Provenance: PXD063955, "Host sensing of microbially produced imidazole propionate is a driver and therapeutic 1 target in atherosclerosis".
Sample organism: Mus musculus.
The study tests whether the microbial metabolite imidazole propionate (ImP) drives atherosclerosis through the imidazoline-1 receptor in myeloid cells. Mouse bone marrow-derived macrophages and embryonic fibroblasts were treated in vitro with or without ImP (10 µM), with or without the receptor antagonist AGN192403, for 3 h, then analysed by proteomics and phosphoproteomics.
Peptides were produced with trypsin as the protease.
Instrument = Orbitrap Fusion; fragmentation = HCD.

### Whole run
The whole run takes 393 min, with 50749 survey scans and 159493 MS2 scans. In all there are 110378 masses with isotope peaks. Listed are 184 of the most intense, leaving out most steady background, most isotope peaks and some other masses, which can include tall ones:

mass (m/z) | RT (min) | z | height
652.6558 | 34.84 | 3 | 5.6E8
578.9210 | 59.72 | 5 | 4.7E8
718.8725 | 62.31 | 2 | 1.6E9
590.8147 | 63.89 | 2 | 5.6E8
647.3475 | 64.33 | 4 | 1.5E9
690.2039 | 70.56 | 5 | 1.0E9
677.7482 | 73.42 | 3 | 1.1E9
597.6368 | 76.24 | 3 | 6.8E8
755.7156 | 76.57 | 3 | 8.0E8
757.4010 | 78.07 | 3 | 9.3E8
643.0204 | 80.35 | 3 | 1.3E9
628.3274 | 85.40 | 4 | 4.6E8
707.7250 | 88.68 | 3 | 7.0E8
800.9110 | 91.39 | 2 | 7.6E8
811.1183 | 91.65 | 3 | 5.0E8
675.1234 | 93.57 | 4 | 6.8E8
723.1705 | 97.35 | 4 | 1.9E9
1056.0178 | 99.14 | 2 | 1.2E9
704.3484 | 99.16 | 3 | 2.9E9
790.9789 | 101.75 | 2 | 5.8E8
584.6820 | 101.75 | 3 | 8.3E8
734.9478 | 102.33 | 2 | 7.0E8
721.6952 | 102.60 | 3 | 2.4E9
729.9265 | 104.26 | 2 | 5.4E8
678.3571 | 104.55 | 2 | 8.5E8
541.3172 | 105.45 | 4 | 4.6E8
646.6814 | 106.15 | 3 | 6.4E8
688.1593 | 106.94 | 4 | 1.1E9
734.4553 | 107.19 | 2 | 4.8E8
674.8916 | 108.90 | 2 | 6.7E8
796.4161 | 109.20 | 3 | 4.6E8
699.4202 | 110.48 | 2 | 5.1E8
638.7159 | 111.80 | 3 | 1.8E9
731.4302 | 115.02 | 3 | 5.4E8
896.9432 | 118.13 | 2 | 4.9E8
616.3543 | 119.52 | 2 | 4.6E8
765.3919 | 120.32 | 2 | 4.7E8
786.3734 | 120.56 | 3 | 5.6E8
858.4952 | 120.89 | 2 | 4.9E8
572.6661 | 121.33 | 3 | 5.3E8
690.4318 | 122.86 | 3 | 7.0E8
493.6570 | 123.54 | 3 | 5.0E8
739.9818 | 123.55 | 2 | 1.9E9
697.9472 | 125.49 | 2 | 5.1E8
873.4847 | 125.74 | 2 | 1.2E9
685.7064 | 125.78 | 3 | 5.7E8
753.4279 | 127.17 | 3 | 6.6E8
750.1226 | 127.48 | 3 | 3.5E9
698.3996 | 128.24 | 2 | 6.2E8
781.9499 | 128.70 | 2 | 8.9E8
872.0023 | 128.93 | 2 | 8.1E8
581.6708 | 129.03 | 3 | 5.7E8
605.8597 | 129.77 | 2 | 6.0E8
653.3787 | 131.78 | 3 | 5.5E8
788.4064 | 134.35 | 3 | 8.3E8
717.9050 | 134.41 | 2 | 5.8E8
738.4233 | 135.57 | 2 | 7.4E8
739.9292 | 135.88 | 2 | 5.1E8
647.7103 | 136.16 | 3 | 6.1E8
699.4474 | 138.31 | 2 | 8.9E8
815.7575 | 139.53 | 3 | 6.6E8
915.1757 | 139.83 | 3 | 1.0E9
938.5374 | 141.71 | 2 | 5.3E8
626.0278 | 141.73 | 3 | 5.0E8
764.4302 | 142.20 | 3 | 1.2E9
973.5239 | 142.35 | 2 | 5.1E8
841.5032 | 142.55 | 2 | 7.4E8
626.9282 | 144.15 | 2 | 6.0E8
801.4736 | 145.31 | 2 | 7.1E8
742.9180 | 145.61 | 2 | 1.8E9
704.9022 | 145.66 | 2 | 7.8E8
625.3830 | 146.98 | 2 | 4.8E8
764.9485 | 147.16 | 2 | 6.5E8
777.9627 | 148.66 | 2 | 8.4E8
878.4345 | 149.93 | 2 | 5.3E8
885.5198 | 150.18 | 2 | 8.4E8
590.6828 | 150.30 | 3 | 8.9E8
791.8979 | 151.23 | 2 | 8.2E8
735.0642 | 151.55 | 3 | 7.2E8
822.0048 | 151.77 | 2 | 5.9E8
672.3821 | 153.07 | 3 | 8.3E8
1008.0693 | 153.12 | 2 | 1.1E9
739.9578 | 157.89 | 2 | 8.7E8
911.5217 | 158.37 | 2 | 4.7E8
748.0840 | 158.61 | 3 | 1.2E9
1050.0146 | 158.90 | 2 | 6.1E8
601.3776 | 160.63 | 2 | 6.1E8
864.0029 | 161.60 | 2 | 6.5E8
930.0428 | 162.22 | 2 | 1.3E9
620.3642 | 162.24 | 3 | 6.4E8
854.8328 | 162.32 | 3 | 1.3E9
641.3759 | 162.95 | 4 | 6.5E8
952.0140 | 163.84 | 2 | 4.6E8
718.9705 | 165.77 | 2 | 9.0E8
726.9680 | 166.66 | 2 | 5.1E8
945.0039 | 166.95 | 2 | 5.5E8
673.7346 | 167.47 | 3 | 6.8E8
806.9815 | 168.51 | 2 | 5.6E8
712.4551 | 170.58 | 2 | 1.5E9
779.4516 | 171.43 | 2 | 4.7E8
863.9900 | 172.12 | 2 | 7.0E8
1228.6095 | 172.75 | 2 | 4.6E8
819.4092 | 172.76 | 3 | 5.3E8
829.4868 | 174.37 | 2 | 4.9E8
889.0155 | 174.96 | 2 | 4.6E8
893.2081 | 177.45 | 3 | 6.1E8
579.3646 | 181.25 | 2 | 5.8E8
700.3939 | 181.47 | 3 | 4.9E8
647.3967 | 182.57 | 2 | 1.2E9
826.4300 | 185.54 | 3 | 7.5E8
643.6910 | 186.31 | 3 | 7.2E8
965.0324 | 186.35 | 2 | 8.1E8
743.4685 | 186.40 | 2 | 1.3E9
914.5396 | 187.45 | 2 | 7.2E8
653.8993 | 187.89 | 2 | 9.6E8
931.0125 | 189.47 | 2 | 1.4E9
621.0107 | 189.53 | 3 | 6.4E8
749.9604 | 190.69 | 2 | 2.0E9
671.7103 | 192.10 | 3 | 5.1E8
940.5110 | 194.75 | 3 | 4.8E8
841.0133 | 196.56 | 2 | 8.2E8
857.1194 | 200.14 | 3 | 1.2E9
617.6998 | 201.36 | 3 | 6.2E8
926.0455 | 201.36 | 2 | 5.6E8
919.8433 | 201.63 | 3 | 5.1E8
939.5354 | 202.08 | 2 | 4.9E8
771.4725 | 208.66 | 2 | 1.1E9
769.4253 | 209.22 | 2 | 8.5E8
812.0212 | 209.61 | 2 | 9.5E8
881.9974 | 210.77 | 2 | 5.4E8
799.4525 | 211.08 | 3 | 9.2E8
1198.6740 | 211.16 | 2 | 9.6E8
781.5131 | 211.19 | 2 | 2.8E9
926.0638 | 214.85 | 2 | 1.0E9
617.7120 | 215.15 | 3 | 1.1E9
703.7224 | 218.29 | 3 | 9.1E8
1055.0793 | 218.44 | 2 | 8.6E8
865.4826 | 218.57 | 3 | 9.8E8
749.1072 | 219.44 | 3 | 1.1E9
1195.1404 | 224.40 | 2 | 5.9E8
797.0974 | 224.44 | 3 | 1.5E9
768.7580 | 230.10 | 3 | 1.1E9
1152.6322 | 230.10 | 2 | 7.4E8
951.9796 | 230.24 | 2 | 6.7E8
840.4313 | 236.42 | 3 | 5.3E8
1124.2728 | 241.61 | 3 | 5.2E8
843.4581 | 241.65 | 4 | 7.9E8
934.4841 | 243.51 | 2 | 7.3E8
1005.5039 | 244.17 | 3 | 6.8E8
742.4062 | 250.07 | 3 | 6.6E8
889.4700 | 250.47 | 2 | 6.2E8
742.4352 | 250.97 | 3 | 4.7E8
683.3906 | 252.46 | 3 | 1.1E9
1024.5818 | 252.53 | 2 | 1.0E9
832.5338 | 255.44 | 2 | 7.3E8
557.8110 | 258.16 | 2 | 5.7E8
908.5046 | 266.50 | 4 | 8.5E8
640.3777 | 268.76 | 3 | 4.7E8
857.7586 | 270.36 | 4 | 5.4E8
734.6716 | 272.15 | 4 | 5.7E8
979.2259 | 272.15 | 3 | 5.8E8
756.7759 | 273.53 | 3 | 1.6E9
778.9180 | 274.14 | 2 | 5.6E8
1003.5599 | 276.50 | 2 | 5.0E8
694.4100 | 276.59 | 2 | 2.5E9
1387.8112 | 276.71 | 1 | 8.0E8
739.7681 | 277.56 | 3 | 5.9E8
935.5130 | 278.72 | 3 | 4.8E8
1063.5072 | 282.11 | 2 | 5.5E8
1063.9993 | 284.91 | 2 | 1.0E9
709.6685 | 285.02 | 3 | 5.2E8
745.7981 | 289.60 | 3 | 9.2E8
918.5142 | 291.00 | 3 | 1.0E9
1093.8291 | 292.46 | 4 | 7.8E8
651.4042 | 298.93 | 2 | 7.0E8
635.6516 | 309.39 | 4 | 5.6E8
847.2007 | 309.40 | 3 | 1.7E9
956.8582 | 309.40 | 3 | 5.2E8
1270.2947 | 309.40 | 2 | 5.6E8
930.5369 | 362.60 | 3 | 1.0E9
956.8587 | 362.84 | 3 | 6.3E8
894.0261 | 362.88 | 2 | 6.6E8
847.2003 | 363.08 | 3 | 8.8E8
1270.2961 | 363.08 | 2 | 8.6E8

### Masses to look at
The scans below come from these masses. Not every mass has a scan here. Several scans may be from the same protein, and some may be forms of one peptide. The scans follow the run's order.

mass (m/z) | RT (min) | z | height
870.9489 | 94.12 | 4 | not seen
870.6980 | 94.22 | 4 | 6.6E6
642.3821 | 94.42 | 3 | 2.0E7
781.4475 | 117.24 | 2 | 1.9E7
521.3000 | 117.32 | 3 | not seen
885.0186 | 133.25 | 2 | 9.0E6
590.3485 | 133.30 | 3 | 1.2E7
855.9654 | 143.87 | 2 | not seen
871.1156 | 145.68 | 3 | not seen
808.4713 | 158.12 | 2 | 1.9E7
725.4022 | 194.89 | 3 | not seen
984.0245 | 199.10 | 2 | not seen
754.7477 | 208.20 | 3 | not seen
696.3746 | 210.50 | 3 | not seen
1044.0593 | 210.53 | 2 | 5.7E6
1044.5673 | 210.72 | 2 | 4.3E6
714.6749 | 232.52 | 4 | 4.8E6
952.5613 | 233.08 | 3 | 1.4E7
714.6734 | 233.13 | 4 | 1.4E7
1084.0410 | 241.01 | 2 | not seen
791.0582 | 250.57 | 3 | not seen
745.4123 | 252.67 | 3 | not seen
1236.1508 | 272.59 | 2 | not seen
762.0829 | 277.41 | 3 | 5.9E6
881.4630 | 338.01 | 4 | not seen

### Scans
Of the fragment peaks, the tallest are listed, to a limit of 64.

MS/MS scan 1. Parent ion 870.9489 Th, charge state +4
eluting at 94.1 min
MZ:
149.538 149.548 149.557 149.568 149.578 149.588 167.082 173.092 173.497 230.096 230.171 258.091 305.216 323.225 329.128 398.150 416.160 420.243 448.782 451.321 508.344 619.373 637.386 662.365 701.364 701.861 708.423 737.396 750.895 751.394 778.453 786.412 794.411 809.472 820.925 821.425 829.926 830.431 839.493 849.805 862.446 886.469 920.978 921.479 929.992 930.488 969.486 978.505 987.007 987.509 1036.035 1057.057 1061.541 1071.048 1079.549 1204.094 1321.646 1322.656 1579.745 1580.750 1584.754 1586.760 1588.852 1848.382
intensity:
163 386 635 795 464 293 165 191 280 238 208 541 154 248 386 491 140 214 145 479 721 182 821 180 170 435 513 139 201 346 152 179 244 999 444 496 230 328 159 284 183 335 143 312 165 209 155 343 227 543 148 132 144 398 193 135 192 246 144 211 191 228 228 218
Labelled peaks: {"305.22": "tag ion", "329.13": "internal PC[Carbamidomethyl]A", "416.16": "internal SPC[Carbamidomethyl]A", "451.32": "y(1)", "508.34": "y(2)", "619.37": "y(3)-H2O", "637.39": "y(3)", "701.36": "b(9)^2+", "701.86": "b(9)^2+ iso1", "708.42": "y(4)", "750.90": "b(10)^2+", "751.39": "b(10)^2+ iso1", "794.41": "b(11)^2+", "809.47": "y(5)", "820.93": "b(12)-H2O^2+", "821.43": "b(12)-H2O^2+ iso1", "829.93": "b(12)^2+", "830.43": "b(12)^2+ iso1", "886.47": "b(13)^2+", "920.98": "b(14)-H2O^2+", "921.48": "b(14)-NH3^2+", "929.99": "b(14)^2+", "930.49": "b(14)^2+ iso1", "978.51": "b(15)-NH3^2+", "987.01": "b(15)^2+", "987.51": "b(15)^2+ iso1"}
Call: [TMTpro]-LWTHTSDQQVSAISNPSPC[Carbamidomethyl]ASVTAEGK[TMTpro] at M+1
Confidence: likely, 65%
Lower-ranked matches: [TMTpro]-LWTHTSDQQVSAISN[Deamidated]PSPC[Carbamidomethyl]ASVTAEGK[TMTpro] [unlikely, 25%]
From: Nucleoporin NDC1 (Ndc1, Q8VCB1)

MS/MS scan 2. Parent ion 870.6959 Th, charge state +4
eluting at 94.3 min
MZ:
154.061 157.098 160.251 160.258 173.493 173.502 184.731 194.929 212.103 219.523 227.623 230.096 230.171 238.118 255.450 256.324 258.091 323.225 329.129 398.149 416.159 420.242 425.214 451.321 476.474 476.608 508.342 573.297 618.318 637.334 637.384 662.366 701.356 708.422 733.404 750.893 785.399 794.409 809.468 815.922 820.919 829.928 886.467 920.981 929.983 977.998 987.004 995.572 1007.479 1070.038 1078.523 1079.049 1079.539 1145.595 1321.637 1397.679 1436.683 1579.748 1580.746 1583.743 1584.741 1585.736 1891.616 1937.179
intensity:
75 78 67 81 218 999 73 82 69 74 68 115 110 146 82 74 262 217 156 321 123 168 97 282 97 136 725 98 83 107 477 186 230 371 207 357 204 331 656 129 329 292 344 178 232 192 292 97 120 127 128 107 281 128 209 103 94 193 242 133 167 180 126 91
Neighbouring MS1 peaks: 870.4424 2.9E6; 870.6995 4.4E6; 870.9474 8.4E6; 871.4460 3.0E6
Labelled peaks: {"212.10": "internal NP", "230.10": "internal PC[Carbamidomethyl]-CO", "258.09": "internal PC[Carbamidomethyl]", "329.13": "internal PC[Carbamidomethyl]A", "416.16": "internal SPC[Carbamidomethyl]A", "451.32": "y(1)", "508.34": "y(2)", "573.30": "b(7)^2+", "637.33": "b(8)^2+", "637.38": "y(3)", "701.36": "b(9)^2+", "708.42": "y(4)", "750.89": "b(10)^2+", "785.40": "b(11)-H2O^2+", "794.41": "b(11)^2+", "809.47": "y(5)", "820.92": "b(12)-H2O^2+", "829.93": "b(12)^2+", "886.47": "b(13)^2+", "920.98": "b(14)-H2O^2+", "929.98": "b(14)^2+", "978.00": "b(15)-H2O^2+", "987.00": "b(15)^2+", "995.57": "y(7)", "1070.04": "b(17)-H2O^2+", "1079.05": "b(17)^2+", "1145.60": "b(7)"}
Call: [TMTpro]-LWTHTSDQQVSAISNPSPC[Carbamidomethyl]ASVTAEGK[TMTpro]
Confidence: confident, 99%
From: Nucleoporin NDC1 (Ndc1, Q8VCB1)

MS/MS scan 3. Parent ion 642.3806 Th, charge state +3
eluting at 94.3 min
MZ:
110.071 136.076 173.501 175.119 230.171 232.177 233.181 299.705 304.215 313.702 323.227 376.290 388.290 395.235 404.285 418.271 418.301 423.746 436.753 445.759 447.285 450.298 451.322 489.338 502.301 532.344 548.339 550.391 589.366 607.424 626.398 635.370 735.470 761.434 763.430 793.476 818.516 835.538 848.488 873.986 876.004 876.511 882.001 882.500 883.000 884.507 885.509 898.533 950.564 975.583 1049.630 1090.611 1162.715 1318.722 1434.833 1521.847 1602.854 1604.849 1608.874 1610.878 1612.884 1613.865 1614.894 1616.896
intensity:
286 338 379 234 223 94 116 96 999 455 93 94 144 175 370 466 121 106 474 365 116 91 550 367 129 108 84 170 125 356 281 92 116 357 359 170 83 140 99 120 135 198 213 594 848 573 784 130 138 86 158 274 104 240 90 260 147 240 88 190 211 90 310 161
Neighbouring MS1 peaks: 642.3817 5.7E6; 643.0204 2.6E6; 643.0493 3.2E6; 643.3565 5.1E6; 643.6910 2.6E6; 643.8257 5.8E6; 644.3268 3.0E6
Labelled peaks: {"175.12": "y(1)", "304.22": "y(2)^2+", "376.29": "a(1)", "404.29": "b(1)", "418.27": "y(4)^2+", "548.34": "b(3)", "607.42": "y(2)", "635.37": "b(4)", "761.43": "y(11)^2+", "763.43": "b(5)", "818.52": "y(4)-NH3", "835.54": "y(4)", "876.51": "b(6)", "950.56": "y(5)", "975.58": "b(7)", "1049.63": "y(6)", "1090.61": "b(8)", "1162.72": "y(7)", "1318.72": "b(10)", "1434.83": "y(10)"}
Call: [TMTpro]-VSGSQIVDIDK[TMTpro]R
Confidence: confident, 99%
From: Gamma-aminobutyric acid receptor-associated protein-like 2 (Gabarapl2, P60521)

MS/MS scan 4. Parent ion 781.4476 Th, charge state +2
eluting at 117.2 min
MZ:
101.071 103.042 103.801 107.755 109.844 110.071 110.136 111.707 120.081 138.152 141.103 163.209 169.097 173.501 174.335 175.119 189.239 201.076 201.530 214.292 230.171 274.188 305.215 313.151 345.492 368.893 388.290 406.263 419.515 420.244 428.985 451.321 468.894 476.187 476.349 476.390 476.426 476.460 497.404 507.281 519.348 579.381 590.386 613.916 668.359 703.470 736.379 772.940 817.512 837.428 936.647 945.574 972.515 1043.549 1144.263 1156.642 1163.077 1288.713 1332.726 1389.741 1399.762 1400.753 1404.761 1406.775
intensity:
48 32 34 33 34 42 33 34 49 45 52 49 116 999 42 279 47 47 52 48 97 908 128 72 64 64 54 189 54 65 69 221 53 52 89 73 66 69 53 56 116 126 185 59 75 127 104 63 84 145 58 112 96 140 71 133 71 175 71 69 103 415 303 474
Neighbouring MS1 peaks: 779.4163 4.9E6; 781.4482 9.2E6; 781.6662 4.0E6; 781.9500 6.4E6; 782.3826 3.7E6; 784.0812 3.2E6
Labelled peaks: {"101.07": "Imm-Q", "175.12": "y(1)", "274.19": "y(2)", "305.22": "tag ion", "406.26": "b(1)", "519.35": "b(2)", "590.39": "b(3)", "703.47": "b(4)", "772.94": "p-NH3^2+", "817.51": "b(5)", "945.57": "b(6)", "972.52": "y(8)", "1043.55": "y(9)", "1156.64": "y(10)", "1288.71": "b(9)"}
Call: [TMTpro]-TIALNQVEDVR
Confidence: confident, 99%
From: Mitochondrial import inner membrane translocase subunit TIM50 (Timm50, Q9D880)

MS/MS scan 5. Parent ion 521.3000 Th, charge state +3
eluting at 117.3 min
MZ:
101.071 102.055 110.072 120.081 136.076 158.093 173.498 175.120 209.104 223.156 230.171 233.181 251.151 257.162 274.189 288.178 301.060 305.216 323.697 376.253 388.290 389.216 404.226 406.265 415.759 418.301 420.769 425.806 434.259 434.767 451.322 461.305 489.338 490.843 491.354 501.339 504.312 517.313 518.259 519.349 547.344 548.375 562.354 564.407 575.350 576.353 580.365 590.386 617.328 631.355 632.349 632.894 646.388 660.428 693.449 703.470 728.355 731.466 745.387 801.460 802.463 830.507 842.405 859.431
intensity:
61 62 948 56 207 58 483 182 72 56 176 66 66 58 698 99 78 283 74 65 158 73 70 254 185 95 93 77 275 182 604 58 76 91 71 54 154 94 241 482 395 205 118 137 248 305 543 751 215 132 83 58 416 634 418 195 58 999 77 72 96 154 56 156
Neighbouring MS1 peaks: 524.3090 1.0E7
The same neutral mass as scan 4, in a different charge state and at about the same time. The peaks in common include scan 4's b(1), b(2), b(3), b(4), y(1) and y(2).
Labelled peaks: {"101.07": "Imm-Q", "102.06": "Imm-E", "158.09": "y(1)-NH3", "175.12": "y(1)", "257.16": "y(2)-NH3", "274.19": "y(2)", "305.22": "tag ion", "389.22": "y(3)", "406.27": "b(1)", "491.35": "a(2)", "501.34": "b(2)-H2O", "518.26": "y(4)", "519.35": "b(2)", "590.39": "b(3)", "617.33": "y(5)", "703.47": "b(4)", "728.36": "y(6)-NH3", "745.39": "y(6)", "842.41": "y(7)-NH3", "859.43": "y(7)"}
Call: [TMTpro]-TIALNQVEDVR
Confidence: confident, 99%
From: Mitochondrial import inner membrane translocase subunit TIM50 (Timm50, Q9D880)
Probably mixed in: [TMTpro]-AQAALAVNISAAR, charge 3, m/z 520.65; its peaks: y(4) 404.23, b(2) 504.31, y(5) 517.31, b(3) 575.35, y(6) 631.36, b(4) 646.39, y(8) 801.46, b(6) 830.51

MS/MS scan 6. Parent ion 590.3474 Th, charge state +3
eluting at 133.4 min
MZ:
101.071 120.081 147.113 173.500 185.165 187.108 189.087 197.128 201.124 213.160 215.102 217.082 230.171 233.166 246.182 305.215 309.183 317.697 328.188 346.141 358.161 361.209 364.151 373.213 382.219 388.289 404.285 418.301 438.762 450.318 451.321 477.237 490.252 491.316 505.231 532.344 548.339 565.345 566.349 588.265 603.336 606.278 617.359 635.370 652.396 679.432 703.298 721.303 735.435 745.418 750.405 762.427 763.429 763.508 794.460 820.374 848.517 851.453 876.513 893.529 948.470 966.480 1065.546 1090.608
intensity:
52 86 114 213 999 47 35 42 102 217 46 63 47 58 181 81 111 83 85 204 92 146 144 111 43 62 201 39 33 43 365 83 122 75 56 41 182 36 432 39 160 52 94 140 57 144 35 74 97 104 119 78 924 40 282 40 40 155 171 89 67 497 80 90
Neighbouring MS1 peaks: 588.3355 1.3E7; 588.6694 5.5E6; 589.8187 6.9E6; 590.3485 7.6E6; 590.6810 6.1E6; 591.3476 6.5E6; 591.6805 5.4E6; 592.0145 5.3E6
Against scan 3, the neutral mass is about 156.10 Da lighter. The peaks in common include that scan's b(1), b(3), b(4), b(5), b(6) and b(8). Shifted by that mass: that scan's y(2) to 451.32 (y(1) here), y(4) to 679.43 (y(3) here), y(5) to 794.46 (y(4) here), y(6) to 893.53 (y(5) here).
Labelled peaks: {"101.07": "Imm-Q", "305.22": "tag ion", "328.19": "internal IVD", "404.29": "b(1)", "451.32": "y(1)", "491.32": "b(2)", "548.34": "b(3)", "566.35": "y(2)", "617.36": "b(4)-H2O", "635.37": "b(4)", "679.43": "y(3)", "735.44": "a(5)", "745.42": "b(5)-H2O", "763.43": "b(5)", "794.46": "y(4)", "848.52": "a(6)", "876.51": "b(6)", "893.53": "y(5)", "1090.61": "b(8)"}
Call: [TMTpro]-VSGSQIVDIDK[TMTpro]
Confidence: confident, 99%
From: Gamma-aminobutyric acid receptor-associated protein-like 2 (Gabarapl2, P60521)

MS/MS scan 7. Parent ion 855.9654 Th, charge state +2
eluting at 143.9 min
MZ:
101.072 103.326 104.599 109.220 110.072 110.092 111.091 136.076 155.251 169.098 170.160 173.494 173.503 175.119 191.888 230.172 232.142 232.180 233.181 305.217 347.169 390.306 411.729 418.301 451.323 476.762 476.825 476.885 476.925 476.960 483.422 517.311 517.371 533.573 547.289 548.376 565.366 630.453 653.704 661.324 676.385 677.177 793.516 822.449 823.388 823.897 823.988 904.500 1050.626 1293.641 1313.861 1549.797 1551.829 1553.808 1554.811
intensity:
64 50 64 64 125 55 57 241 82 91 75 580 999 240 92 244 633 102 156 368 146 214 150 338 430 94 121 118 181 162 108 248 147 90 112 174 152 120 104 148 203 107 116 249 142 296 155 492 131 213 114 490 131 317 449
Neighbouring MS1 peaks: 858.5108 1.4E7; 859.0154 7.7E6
Labelled peaks: {"101.07": "Imm-Q", "136.08": "Imm-Y", "175.12": "y(1)", "232.14": "y(2)", "305.22": "tag ion", "347.17": "y(3)", "390.31": "a(1)", "418.30": "b(1)", "517.37": "b(2)", "630.45": "b(3)", "661.32": "y(7)", "793.52": "b(4)", "1050.63": "b(6)", "1293.64": "y(12)"}
Call: [TMTpro]-LVLYQEAAATN[Deamidated]GR
Confidence: probable, 90%
From: Nucleoporin NDC1 (Ndc1, Q8VCB1)

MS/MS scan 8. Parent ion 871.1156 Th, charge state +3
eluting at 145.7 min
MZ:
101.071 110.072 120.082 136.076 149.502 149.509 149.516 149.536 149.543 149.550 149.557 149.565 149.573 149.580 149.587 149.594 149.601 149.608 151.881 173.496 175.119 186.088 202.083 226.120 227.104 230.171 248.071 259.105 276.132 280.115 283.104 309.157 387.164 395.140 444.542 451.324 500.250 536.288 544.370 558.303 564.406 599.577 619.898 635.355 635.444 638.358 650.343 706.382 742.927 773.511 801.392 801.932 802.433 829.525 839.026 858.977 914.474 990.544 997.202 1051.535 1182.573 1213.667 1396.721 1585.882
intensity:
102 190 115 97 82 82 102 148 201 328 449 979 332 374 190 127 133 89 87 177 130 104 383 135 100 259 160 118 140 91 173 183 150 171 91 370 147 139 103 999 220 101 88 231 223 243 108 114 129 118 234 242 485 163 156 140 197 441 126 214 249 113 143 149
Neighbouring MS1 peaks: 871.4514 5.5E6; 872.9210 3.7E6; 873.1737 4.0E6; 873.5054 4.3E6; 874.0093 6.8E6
Labelled peaks: {"101.07": "Imm-Q", "110.07": "Imm-H", "175.12": "y(1)", "536.29": "b(2)", "558.30": "y(5)", "635.36": "b(3)", "801.39": "y(7)", "914.47": "y(8)", "990.54": "b(6)", "1051.54": "y(9)", "1182.57": "y(10)", "1396.72": "y(12)"}
Call: [TMTpro]-AC[Carbamidomethyl]VLQNPQTIMHIQDPASQR
Confidence: confident, 99%
From: NAD kinase (Nadk, P58058)

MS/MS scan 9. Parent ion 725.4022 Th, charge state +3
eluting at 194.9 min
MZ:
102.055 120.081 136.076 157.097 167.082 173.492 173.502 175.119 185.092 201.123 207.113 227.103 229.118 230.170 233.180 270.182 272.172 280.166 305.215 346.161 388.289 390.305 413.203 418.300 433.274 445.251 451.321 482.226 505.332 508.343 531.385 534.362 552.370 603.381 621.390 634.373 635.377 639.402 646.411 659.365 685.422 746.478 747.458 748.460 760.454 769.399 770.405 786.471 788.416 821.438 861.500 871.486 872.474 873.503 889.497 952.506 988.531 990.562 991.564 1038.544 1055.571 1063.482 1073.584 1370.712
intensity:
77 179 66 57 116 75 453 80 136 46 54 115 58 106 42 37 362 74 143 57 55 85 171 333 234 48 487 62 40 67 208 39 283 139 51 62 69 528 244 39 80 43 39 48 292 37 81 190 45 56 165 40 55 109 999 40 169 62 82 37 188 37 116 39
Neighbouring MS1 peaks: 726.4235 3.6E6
Labelled peaks: {"102.06": "Imm-E", "120.08": "Imm-F", "157.10": "internal PS-CO", "167.08": "internal PS-H2O", "185.09": "internal PS", "201.12": "internal SI", "227.10": "internal EP", "229.12": "internal ID", "305.22": "tag ion", "390.31": "a(1)", "413.20": "internal PSID", "418.30": "b(1)", "451.32": "y(1)", "531.39": "b(2)", "534.36": "y(2)-H2O", "552.37": "y(2)", "621.39": "y(3)-H2O", "639.40": "y(3)", "646.41": "b(3)", "760.45": "b(4)", "786.47": "y(4)", "871.49": "b(5)-H2O", "872.47": "b(5)-NH3", "873.50": "y(5)", "889.50": "b(5)", "988.53": "y(6)", "1055.57": "b(7)-H2O", "1073.58": "b(7)", "1370.71": "b(10)-H2O"}
Call: [TMTpro]-IIDNEPSIDSFSTK[TMTpro]
Confidence: confident, 99%
From: ATP-dependent translocase ABCB1 (Abcb1b, P06795)
Probably mixed in: [TMTpro]-LTDINQLPET, charge 2, m/z 724.40; its peaks: y(3) 346.16, b(3) 634.37, b(4) 747.46, b(5) 861.50

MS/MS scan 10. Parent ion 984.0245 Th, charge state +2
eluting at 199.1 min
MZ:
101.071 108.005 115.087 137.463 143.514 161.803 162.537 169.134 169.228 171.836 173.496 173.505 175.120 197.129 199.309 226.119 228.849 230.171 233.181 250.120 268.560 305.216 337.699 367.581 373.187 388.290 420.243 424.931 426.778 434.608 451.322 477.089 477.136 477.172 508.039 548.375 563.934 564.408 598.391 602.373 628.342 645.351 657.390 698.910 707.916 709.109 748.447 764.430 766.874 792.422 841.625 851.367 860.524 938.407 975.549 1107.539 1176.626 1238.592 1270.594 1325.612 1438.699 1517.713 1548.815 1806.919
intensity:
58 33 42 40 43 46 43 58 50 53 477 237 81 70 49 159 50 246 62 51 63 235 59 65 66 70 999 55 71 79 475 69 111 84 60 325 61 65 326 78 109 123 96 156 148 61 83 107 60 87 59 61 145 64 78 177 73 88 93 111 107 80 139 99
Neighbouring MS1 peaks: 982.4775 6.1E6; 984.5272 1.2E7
Labelled peaks: {"101.07": "Imm-Q", "305.22": "tag ion", "373.19": "internal PQF", "420.24": "b(1)", "451.32": "y(1)", "598.39": "y(2)", "645.35": "b(3)", "764.43": "a(4)", "792.42": "b(4)", "860.52": "y(4)", "975.55": "y(5)", "1107.54": "b(7)", "1270.59": "b(8)"}
Call: [TMTpro]-DPQFAEDYVFK[TMTpro]
Confidence: confident, 99%
From: 5'-3' exoribonuclease 2 (Xrn2, Q9DBR1)

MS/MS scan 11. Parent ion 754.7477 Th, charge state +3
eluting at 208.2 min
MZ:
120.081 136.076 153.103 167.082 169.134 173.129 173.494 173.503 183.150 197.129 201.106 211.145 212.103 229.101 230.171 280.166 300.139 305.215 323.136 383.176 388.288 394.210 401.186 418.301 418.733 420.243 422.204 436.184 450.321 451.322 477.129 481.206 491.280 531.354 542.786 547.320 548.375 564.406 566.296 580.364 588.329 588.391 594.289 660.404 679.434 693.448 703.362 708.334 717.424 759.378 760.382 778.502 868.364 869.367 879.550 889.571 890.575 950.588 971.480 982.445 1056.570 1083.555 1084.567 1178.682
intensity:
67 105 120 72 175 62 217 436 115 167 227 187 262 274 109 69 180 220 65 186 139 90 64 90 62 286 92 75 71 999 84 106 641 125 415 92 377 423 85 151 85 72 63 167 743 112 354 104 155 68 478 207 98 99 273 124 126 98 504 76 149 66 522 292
Labelled peaks: {"183.15": "internal LP-CO", "201.11": "internal PM-CO", "211.15": "internal LP", "212.10": "internal PN", "229.10": "internal PM", "300.14": "internal PMA", "305.22": "tag ion", "401.19": "internal PMAT", "420.24": "b(1)", "451.32": "y(1)", "481.21": "internal PN[Deamidated]GPN", "491.28": "b(2)", "564.41": "y(2)", "588.33": "b(3)", "594.29": "internal PN[Deamidated]GPNL", "679.43": "y(3)", "703.36": "b(4)", "760.38": "b(5)", "778.50": "y(4)", "879.55": "y(5)", "950.59": "y(6)", "971.48": "b(7)", "1056.57": "a(8)", "1084.57": "b(8)", "1178.68": "y(8)"}
Call: [TMTpro]-DAPN[Deamidated]GPNLPMATVDIK[TMTpro]
Confidence: confident, 99%
From: Actin nucleation-promoting factor WASL (Wasl, Q91YD9)

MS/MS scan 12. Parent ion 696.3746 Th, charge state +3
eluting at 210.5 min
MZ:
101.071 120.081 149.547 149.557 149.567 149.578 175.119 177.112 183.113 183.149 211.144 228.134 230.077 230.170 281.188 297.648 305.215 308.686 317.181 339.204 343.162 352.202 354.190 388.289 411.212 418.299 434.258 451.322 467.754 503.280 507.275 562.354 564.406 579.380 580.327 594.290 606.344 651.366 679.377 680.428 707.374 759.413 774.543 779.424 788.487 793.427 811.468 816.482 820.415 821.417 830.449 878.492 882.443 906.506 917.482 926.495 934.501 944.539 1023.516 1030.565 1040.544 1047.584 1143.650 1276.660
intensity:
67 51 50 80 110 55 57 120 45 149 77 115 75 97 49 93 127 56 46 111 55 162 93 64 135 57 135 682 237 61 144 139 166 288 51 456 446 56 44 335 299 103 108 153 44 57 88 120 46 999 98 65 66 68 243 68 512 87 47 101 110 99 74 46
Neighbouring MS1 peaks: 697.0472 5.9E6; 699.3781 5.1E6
Labelled peaks: {"101.07": "Imm-Q", "228.13": "internal LN", "230.08": "internal ND", "305.22": "tag ion", "343.16": "internal LND", "434.26": "b(1)", "451.32": "y(1)", "562.35": "y(2)-NH3", "579.38": "y(2)", "594.29": "b(2)", "679.38": "a(3)", "680.43": "y(3)", "707.37": "b(3)", "793.43": "a(4)", "811.47": "y(4)", "821.42": "b(4)", "906.51": "a(5)", "917.48": "b(5)-NH3", "926.50": "y(5)", "934.50": "b(5)", "1023.52": "y(6)-NH3", "1030.57": "b(6)-NH3", "1040.54": "y(6)", "1047.58": "b(6)", "1276.66": "b(8)"}
Call: [TMTpro]-EC[Carbamidomethyl]LNLLNDMTQK[TMTpro]
Confidence: confident, 99%
From: Nucleoporin NDC1 (Ndc1, Q8VCB1)

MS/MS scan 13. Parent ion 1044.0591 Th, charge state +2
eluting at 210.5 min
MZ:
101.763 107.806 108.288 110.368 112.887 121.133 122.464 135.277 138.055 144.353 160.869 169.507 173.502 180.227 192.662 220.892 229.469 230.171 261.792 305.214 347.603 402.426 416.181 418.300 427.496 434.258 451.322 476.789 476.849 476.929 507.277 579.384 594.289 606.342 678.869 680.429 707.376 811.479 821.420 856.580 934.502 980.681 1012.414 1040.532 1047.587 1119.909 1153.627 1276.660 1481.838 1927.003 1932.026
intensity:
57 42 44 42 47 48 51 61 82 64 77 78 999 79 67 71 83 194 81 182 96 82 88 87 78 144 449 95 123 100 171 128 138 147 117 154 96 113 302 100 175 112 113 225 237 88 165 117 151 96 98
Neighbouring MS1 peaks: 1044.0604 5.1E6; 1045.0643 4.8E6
The same neutral mass as scan 12, at another charge and at about the same time. Shared peaks include that scan's b(5), b(6), b(8), y(1), y(2), y(3), y(4) and y(6).
Labelled peaks: {"305.21": "tag ion", "434.26": "b(1)", "451.32": "y(1)", "579.38": "y(2)", "594.29": "b(2)", "680.43": "y(3)", "707.38": "b(3)", "811.48": "y(4)", "821.42": "b(4)", "934.50": "b(5)", "1040.53": "y(6)", "1047.59": "b(6)", "1153.63": "y(7)", "1276.66": "b(8)"}
Call: [TMTpro]-EC[Carbamidomethyl]LNLLNDMTQK[TMTpro]
Confidence: confident, 99%
From: Nucleoporin NDC1 (Ndc1, Q8VCB1)

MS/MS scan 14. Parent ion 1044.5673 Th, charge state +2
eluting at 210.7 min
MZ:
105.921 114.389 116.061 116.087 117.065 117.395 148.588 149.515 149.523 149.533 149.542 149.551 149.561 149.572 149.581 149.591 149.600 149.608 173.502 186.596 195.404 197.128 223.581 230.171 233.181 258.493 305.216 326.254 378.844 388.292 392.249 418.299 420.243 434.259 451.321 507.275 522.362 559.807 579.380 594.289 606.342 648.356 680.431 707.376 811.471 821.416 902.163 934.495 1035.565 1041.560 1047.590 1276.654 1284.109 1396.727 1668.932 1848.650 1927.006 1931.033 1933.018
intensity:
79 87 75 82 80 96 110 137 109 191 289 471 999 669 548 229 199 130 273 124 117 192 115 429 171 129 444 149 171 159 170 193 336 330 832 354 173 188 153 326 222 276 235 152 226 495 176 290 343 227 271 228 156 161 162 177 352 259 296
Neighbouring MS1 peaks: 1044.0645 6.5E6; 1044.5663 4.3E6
Labelled peaks: {"305.22": "tag ion", "434.26": "b(1)", "451.32": "y(1)", "579.38": "y(2)", "594.29": "b(2)", "680.43": "y(3)", "707.38": "b(3)", "811.47": "y(4)", "821.42": "b(4)", "934.50": "b(5)", "1047.59": "b(6)", "1276.65": "b(8)"}
Call: [TMTpro]-EC[Carbamidomethyl]LNLLNDMTQK[TMTpro] at M+1
Confidence: confident, 99%
From: Nucleoporin NDC1 (Ndc1, Q8VCB1)

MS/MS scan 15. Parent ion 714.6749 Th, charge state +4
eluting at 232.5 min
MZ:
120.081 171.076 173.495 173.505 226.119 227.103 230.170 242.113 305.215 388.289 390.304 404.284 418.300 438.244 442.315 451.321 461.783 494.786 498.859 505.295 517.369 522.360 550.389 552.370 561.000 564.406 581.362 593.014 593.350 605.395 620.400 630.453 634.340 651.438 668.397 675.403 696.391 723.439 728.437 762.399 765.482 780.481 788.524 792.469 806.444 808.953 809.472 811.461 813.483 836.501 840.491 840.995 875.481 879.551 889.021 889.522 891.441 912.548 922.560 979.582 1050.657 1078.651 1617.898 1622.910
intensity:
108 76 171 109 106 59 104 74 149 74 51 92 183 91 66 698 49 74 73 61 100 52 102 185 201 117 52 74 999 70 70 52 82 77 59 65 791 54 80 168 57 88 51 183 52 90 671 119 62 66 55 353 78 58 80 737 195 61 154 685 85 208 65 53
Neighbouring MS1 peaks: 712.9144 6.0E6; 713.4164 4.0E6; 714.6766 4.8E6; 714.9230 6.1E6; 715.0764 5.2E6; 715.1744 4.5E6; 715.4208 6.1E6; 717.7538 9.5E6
Labelled peaks: {"226.12": "internal PGA", "305.22": "tag ion", "390.30": "a(1)", "418.30": "b(1)", "442.32": "y(2)^2+", "451.32": "y(1)", "498.86": "y(3)^2+", "561.00": "y(10)^3+", "581.36": "b(2)", "593.35": "y(11)^3+", "620.40": "y(5)^2+", "668.40": "a(3)", "696.39": "b(3)", "728.44": "y(7)^2+", "792.47": "y(9)^2+", "809.47": "b(4)", "841.00": "y(10)^2+", "889.52": "y(11)^2+", "922.56": "b(5)", "979.58": "b(6)", "1050.66": "a(7)", "1078.65": "b(7)"}
Call: [TMTpro]-LYDILGVPPGASENELK[TMTpro]K[TMTpro]
Confidence: confident, 99%
From: DnaJ homolog subfamily A member 2 (Dnaja2, Q9QYJ0)

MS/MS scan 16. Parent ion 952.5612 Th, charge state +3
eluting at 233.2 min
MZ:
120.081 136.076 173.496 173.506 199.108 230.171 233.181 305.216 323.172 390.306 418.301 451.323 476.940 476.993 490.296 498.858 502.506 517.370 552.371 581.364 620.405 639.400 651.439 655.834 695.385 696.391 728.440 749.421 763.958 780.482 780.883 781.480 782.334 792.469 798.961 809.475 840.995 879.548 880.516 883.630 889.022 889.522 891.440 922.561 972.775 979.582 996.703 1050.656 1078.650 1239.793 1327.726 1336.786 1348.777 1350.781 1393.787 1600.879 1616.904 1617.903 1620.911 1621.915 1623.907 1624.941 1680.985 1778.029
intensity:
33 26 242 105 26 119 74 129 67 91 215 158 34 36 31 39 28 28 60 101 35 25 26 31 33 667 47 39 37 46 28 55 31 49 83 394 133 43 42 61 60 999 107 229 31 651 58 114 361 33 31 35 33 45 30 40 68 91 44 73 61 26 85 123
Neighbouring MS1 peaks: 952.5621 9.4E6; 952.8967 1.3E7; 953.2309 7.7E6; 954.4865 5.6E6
Same neutral mass as scan 15, in a different charge state. Recurring here: scan 15's b(7), y(1), y(3)^2+, y(5)^2+, y(7)^2+, y(9)^2+, y(10)^2+ and y(11)^2+.
Labelled peaks: {"136.08": "Imm-Y", "305.22": "tag ion", "323.17": "internal PPGA", "390.31": "a(1)", "418.30": "b(1)", "451.32": "y(1)", "498.86": "y(3)^2+", "581.36": "b(2)", "620.41": "y(5)^2+", "696.39": "b(3)", "728.44": "y(7)^2+", "763.96": "y(8)^2+", "781.48": "a(4)", "792.47": "y(9)^2+", "809.48": "b(4)", "841.00": "y(10)^2+", "880.52": "y(11)-H2O^2+", "883.63": "y(2)", "889.52": "y(11)^2+", "922.56": "b(5)", "979.58": "b(6)", "996.70": "y(3)", "1050.66": "a(7)", "1078.65": "b(7)", "1239.79": "y(5)", "1616.90": "b(13)", "1617.90": "b(13) iso1", "1680.99": "y(10)", "1778.03": "y(11)"}
Call: [TMTpro]-LYDILGVPPGASENELK[TMTpro]K[TMTpro]
Confidence: confident, 99%
From: DnaJ homolog subfamily A member 2 (Dnaja2, Q9QYJ0)

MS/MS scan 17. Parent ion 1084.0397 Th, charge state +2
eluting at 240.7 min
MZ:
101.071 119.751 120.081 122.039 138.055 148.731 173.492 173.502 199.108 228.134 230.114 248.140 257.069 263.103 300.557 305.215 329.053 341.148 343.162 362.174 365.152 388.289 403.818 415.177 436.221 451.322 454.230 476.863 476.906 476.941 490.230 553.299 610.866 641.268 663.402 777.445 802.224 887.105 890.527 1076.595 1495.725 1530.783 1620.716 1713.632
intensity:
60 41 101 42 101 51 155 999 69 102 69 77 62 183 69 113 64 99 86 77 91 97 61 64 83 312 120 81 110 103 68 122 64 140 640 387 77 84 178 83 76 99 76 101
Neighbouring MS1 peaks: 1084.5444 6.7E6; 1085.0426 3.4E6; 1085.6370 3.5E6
Labelled peaks: {"101.07": "Imm-Q", "120.08": "Imm-F", "263.10": "b(2)", "305.22": "tag ion", "341.15": "internal PEN", "343.16": "internal DVQ", "362.17": "b(3)", "415.18": "internal NNW", "451.32": "y(1)", "490.23": "b(4)", "641.27": "internal PENNW", "663.40": "y(3)", "777.45": "y(4)", "890.53": "y(5)", "1076.60": "y(6)", "1530.78": "y(10)"}
Call: FDVQFPENNWINPDK[TMTpro]
Confidence: confident, 99%
From: DnaJ homolog subfamily A member 2 (Dnaja2, Q9QYJ0)

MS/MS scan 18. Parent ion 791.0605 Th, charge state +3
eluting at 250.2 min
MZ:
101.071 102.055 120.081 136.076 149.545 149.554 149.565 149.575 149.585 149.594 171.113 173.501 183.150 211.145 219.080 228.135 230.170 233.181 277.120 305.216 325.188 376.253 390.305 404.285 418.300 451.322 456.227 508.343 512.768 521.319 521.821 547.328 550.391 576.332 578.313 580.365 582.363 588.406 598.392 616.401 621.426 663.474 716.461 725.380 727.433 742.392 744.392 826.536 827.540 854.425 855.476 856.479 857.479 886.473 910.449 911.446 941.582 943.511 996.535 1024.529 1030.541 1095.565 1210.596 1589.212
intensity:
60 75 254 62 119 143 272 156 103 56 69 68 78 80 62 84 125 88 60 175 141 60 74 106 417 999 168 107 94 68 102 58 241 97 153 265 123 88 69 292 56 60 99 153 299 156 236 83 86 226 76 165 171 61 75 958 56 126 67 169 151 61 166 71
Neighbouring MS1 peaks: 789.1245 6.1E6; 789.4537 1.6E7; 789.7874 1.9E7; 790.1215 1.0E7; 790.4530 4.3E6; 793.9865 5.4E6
Labelled peaks: {"102.06": "Imm-E", "120.08": "Imm-F", "171.11": "internal GI", "219.08": "internal MS", "277.12": "internal FE", "305.22": "tag ion", "376.25": "b(1)", "451.32": "y(1)", "578.31": "b(3)", "580.37": "y(2)", "725.38": "b(4)", "727.43": "y(3)", "854.43": "b(5)", "856.48": "y(4)", "857.48": "y(4) iso1", "911.45": "b(6)", "943.51": "y(5)", "996.54": "a(7)", "1024.53": "b(7)", "1030.54": "y(6)", "1095.57": "b(8)", "1210.60": "b(9)"}
Call: [TMTpro]-ASDFEGIADMSSEFEK[TMTpro]
Confidence: confident, 99%
From: 5'-3' exoribonuclease 2 (Xrn2, Q9DBR1)

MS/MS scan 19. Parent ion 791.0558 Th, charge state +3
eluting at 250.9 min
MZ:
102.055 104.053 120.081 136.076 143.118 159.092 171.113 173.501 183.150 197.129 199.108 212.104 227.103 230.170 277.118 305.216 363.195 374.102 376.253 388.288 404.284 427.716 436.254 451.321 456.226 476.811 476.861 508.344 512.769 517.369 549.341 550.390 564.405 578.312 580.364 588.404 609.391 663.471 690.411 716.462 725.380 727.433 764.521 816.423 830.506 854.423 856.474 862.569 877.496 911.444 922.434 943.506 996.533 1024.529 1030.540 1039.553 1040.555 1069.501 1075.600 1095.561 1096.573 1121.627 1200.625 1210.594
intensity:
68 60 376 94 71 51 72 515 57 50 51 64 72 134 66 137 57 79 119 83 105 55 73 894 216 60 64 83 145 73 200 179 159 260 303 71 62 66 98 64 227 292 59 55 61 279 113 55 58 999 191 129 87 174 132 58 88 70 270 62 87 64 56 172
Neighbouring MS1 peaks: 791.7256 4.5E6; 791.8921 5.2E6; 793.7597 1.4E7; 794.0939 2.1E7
Same precursor as scan 18. The peaks in common include scan 18's b(8), b(9), y(1), y(2), y(3), y(4), y(5) and y(6).
Labelled peaks: {"102.06": "Imm-E", "104.05": "Imm-M", "120.08": "Imm-F", "143.12": "internal GI-CO", "171.11": "internal GI", "277.12": "internal FE", "305.22": "tag ion", "376.25": "b(1)", "451.32": "y(1)", "578.31": "b(3)", "580.36": "y(2)", "725.38": "b(4)", "727.43": "y(3)", "854.42": "b(5)", "856.47": "y(4)", "911.44": "b(6)", "943.51": "y(5)", "996.53": "a(7)", "1024.53": "b(7)", "1030.54": "y(6)", "1095.56": "b(8)", "1210.59": "b(9)"}
Call: [TMTpro]-ASDFEGIADMSSEFEK[TMTpro]
Confidence: confident, 99%
From: 5'-3' exoribonuclease 2 (Xrn2, Q9DBR1)

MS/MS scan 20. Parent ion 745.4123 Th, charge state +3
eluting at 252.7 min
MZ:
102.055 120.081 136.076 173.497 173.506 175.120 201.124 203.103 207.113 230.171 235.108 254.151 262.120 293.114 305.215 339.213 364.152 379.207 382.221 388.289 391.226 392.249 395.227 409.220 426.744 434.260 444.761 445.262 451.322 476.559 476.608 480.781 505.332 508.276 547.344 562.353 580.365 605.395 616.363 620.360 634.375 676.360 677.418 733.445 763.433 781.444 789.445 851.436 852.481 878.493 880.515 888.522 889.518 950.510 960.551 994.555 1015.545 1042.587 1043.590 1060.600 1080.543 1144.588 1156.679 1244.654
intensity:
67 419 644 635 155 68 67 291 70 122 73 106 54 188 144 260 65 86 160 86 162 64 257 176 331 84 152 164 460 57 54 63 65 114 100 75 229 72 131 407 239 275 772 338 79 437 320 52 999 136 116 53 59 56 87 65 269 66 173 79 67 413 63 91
Labelled peaks: {"102.06": "Imm-E", "120.08": "Imm-F", "136.08": "Imm-Y", "201.12": "internal IS", "207.11": "internal SF-CO", "235.11": "internal SF", "293.11": "internal YE", "305.22": "tag ion", "339.21": "y(3)^2+", "364.15": "internal AYE", "434.26": "b(1)", "451.32": "y(1)", "547.34": "b(2)", "562.35": "y(2)-H2O", "580.37": "y(2)", "616.36": "b(3)-H2O", "634.38": "b(3)", "677.42": "y(3)", "763.43": "b(4)-H2O", "781.44": "b(4)", "852.48": "b(5)", "878.49": "y(5)", "1015.55": "b(6)", "1144.59": "b(7)"}
Call: [TMTpro]-EISFAYEVLSNPEK[TMTpro]
Confidence: confident, 99%
From: DnaJ homolog subfamily A member 2 (Dnaja2, Q9QYJ0)

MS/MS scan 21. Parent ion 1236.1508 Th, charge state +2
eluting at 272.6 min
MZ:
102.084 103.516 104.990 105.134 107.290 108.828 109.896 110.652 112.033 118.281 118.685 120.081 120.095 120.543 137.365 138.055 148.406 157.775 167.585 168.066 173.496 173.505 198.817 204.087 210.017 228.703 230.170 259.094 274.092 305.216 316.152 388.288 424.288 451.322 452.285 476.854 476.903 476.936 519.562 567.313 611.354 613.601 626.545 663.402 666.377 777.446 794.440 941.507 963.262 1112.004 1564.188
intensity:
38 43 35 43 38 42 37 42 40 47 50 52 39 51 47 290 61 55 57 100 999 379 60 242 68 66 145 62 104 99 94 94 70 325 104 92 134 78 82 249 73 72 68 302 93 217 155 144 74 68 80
Against scan 17, the neutral mass is about 304.22 Da heavier. Shared peaks include that scan's y(1), y(3) and y(4). Moved by the same mass: scan 17's b(2) to 567.31, b(4) to 794.44.
Labelled peaks: {"120.08": "Imm-F", "305.22": "tag ion", "424.29": "a(1)", "451.32": "y(1)", "452.29": "b(1)", "567.31": "b(2)", "663.40": "y(3)", "666.38": "b(3)", "777.45": "y(4)", "794.44": "b(4)", "941.51": "b(5)"}
Call: [TMTpro]-FDVQFPENNWINPDK[TMTpro]
Confidence: confident, 99%
From: DnaJ homolog subfamily A member 2 (Dnaja2, Q9QYJ0)

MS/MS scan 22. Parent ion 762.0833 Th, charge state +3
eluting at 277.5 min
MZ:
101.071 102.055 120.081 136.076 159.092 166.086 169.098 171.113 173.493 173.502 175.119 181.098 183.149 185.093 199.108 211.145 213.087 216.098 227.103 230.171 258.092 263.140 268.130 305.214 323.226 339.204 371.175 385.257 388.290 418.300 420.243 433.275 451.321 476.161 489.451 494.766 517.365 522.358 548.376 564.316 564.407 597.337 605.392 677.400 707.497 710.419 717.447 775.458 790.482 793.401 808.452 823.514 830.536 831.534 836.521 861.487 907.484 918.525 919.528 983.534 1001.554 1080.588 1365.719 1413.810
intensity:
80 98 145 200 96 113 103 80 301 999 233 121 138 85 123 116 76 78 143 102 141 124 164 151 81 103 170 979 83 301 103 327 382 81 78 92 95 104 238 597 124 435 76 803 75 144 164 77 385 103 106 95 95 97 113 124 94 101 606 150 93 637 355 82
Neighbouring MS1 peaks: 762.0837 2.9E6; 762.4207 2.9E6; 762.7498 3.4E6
Labelled peaks: {"101.07": "Imm-Q", "102.06": "Imm-E", "171.11": "internal PT-CO", "175.12": "y(1)", "181.10": "internal PT-H2O", "183.15": "internal LP-CO", "185.09": "internal SP", "199.11": "internal PT", "211.15": "internal LP", "213.09": "internal PD", "227.10": "internal EP", "258.09": "internal PC[Carbamidomethyl]", "305.21": "tag ion", "371.18": "internal PC[Carbamidomethyl]L", "385.26": "y(3)", "433.28": "b(1)", "564.32": "b(2)", "597.34": "y(5)", "677.40": "b(3)", "710.42": "y(6)", "790.48": "b(4)", "823.51": "y(7)", "919.53": "b(5)", "983.53": "y(8)", "1080.59": "y(9)", "1365.72": "y(12)"}
Call: [TMTpro]-QMIIEPTSPC[Carbamidomethyl]LLPDPLR
Confidence: confident, 99%
From: Mitochondrial import inner membrane translocase subunit TIM50 (Timm50, Q9D880)

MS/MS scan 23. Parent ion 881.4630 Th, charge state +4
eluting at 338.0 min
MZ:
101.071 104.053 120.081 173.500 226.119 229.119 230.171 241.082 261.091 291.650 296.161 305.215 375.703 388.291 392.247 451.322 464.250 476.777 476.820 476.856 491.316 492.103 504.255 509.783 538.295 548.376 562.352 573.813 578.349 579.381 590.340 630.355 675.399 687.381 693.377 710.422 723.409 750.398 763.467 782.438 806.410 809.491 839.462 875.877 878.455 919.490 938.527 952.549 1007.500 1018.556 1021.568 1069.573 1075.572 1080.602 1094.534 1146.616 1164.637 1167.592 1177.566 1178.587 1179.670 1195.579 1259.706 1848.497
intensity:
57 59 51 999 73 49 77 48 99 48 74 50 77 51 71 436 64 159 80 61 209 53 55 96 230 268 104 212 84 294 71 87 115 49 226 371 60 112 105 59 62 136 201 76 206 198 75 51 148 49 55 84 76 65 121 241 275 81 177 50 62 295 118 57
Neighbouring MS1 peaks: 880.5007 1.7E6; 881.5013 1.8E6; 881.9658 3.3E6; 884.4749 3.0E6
Labelled peaks: {"101.07": "Imm-Q", "104.05": "Imm-M", "229.12": "internal EV", "261.09": "internal ME", "296.16": "internal TPP", "305.22": "tag ion", "392.25": "b(1)", "451.32": "y(1)", "464.25": "internal PPTPA", "491.32": "b(2)", "562.35": "y(2)-NH3", "578.35": "b(3)", "579.38": "y(2)", "693.38": "b(4)", "710.42": "y(3)", "750.40": "b(5)", "809.49": "y(4)", "878.46": "b(6)", "938.53": "y(5)", "1007.50": "b(7)", "1069.57": "y(6)", "1094.53": "b(8)", "1164.64": "y(20)^2+", "1167.59": "a(9)", "1177.57": "b(9)-H2O", "1195.58": "b(9)"}
Call: [TMTpro]-SVSDGQESTPPTPAPTSGIVGALMEVMQK[TMTpro]
Confidence: confident, 99%
From: Actin nucleation-promoting factor WASL (Wasl, Q91YD9)

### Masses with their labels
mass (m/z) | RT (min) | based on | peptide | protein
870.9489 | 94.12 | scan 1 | [TMTpro]-LWTHTSDQQVSAISNPSPC[Carbamidomethyl]ASVTAEGK[TMTpro] at M+1 (uncertain) | Ndc1
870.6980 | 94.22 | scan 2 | [TMTpro]-LWTHTSDQQVSAISNPSPC[Carbamidomethyl]ASVTAEGK[TMTpro] | Ndc1
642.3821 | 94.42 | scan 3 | [TMTpro]-VSGSQIVDIDK[TMTpro]R | Gabarapl2
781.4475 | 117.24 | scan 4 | [TMTpro]-TIALNQVEDVR | Timm50
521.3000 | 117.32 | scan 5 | [TMTpro]-TIALNQVEDVR | Timm50
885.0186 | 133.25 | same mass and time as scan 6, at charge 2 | [TMTpro]-VSGSQIVDIDK[TMTpro] | Gabarapl2
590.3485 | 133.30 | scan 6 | [TMTpro]-VSGSQIVDIDK[TMTpro] | Gabarapl2
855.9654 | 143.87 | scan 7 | [TMTpro]-LVLYQEAAATN[Deamidated]GR | Ndc1
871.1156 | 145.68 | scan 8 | [TMTpro]-AC[Carbamidomethyl]VLQNPQTIMHIQDPASQR | Nadk
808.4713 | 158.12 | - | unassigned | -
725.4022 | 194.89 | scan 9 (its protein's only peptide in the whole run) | [TMTpro]-IIDNEPSIDSFSTK[TMTpro] | Abcb1b (rests on one peptide)
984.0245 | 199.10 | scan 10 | [TMTpro]-DPQFAEDYVFK[TMTpro] | Xrn2
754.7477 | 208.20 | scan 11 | [TMTpro]-DAPN[Deamidated]GPNLPMATVDIK[TMTpro] | Wasl
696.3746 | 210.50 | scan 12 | [TMTpro]-EC[Carbamidomethyl]LNLLNDMTQK[TMTpro] | Ndc1
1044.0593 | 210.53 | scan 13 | [TMTpro]-EC[Carbamidomethyl]LNLLNDMTQK[TMTpro] | Ndc1
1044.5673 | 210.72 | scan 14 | [TMTpro]-EC[Carbamidomethyl]LNLLNDMTQK[TMTpro] at M+1 | Ndc1
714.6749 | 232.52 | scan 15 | [TMTpro]-LYDILGVPPGASENELK[TMTpro]K[TMTpro] | Dnaja2
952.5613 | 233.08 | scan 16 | [TMTpro]-LYDILGVPPGASENELK[TMTpro]K[TMTpro] | Dnaja2
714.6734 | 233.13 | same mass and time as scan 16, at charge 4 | [TMTpro]-LYDILGVPPGASENELK[TMTpro]K[TMTpro] | Dnaja2
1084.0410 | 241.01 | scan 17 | FDVQFPENNWINPDK[TMTpro] | Dnaja2
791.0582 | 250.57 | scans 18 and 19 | [TMTpro]-ASDFEGIADMSSEFEK[TMTpro] | Xrn2
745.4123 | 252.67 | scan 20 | [TMTpro]-EISFAYEVLSNPEK[TMTpro] | Dnaja2
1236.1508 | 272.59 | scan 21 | [TMTpro]-FDVQFPENNWINPDK[TMTpro] | Dnaja2
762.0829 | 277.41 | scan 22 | [TMTpro]-QMIIEPTSPC[Carbamidomethyl]LLPDPLR | Timm50
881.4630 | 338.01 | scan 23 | [TMTpro]-SVSDGQESTPPTPAPTSGIVGALMEVMQK[TMTpro] | Wasl

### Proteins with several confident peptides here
- Scans 1, 2, 7, 12, 13 and 14: 3 peptides of Nucleoporin NDC1 (Ndc1, Q8VCB1). These scans cover residues 369-393 and 483-509 of its 673 residues.
- Scans 3 and 6: 2 peptides of Gamma-aminobutyric acid receptor-associated protein-like 2 (Gabarapl2, P60521). These scans cover residues 36-47 of its 117 residues.
- Scans 4, 5 and 22: 2 peptides of Mitochondrial import inner membrane translocase subunit TIM50 (Timm50, Q9D880). These scans cover residues 124-140 and 285-295 of its 353 residues.
- Scans 10, 18 and 19: 2 peptides of 5'-3' exoribonuclease 2 (Xrn2, Q9DBR1). These scans cover residues 572-587 and 757-767 of its 951 residues.
- Scans 11 and 23: 2 peptides of Actin nucleation-promoting factor WASL (Wasl, Q91YD9). These scans cover residues 147-162 and 445-473 of its 501 residues.
- Scans 15, 16, 17, 20 and 21: 3 peptides of DnaJ homolog subfamily A member 2 (Dnaja2, Q9QYJ0). These scans cover residues 9-26, 49-62 and 333-347 of its 412 residues.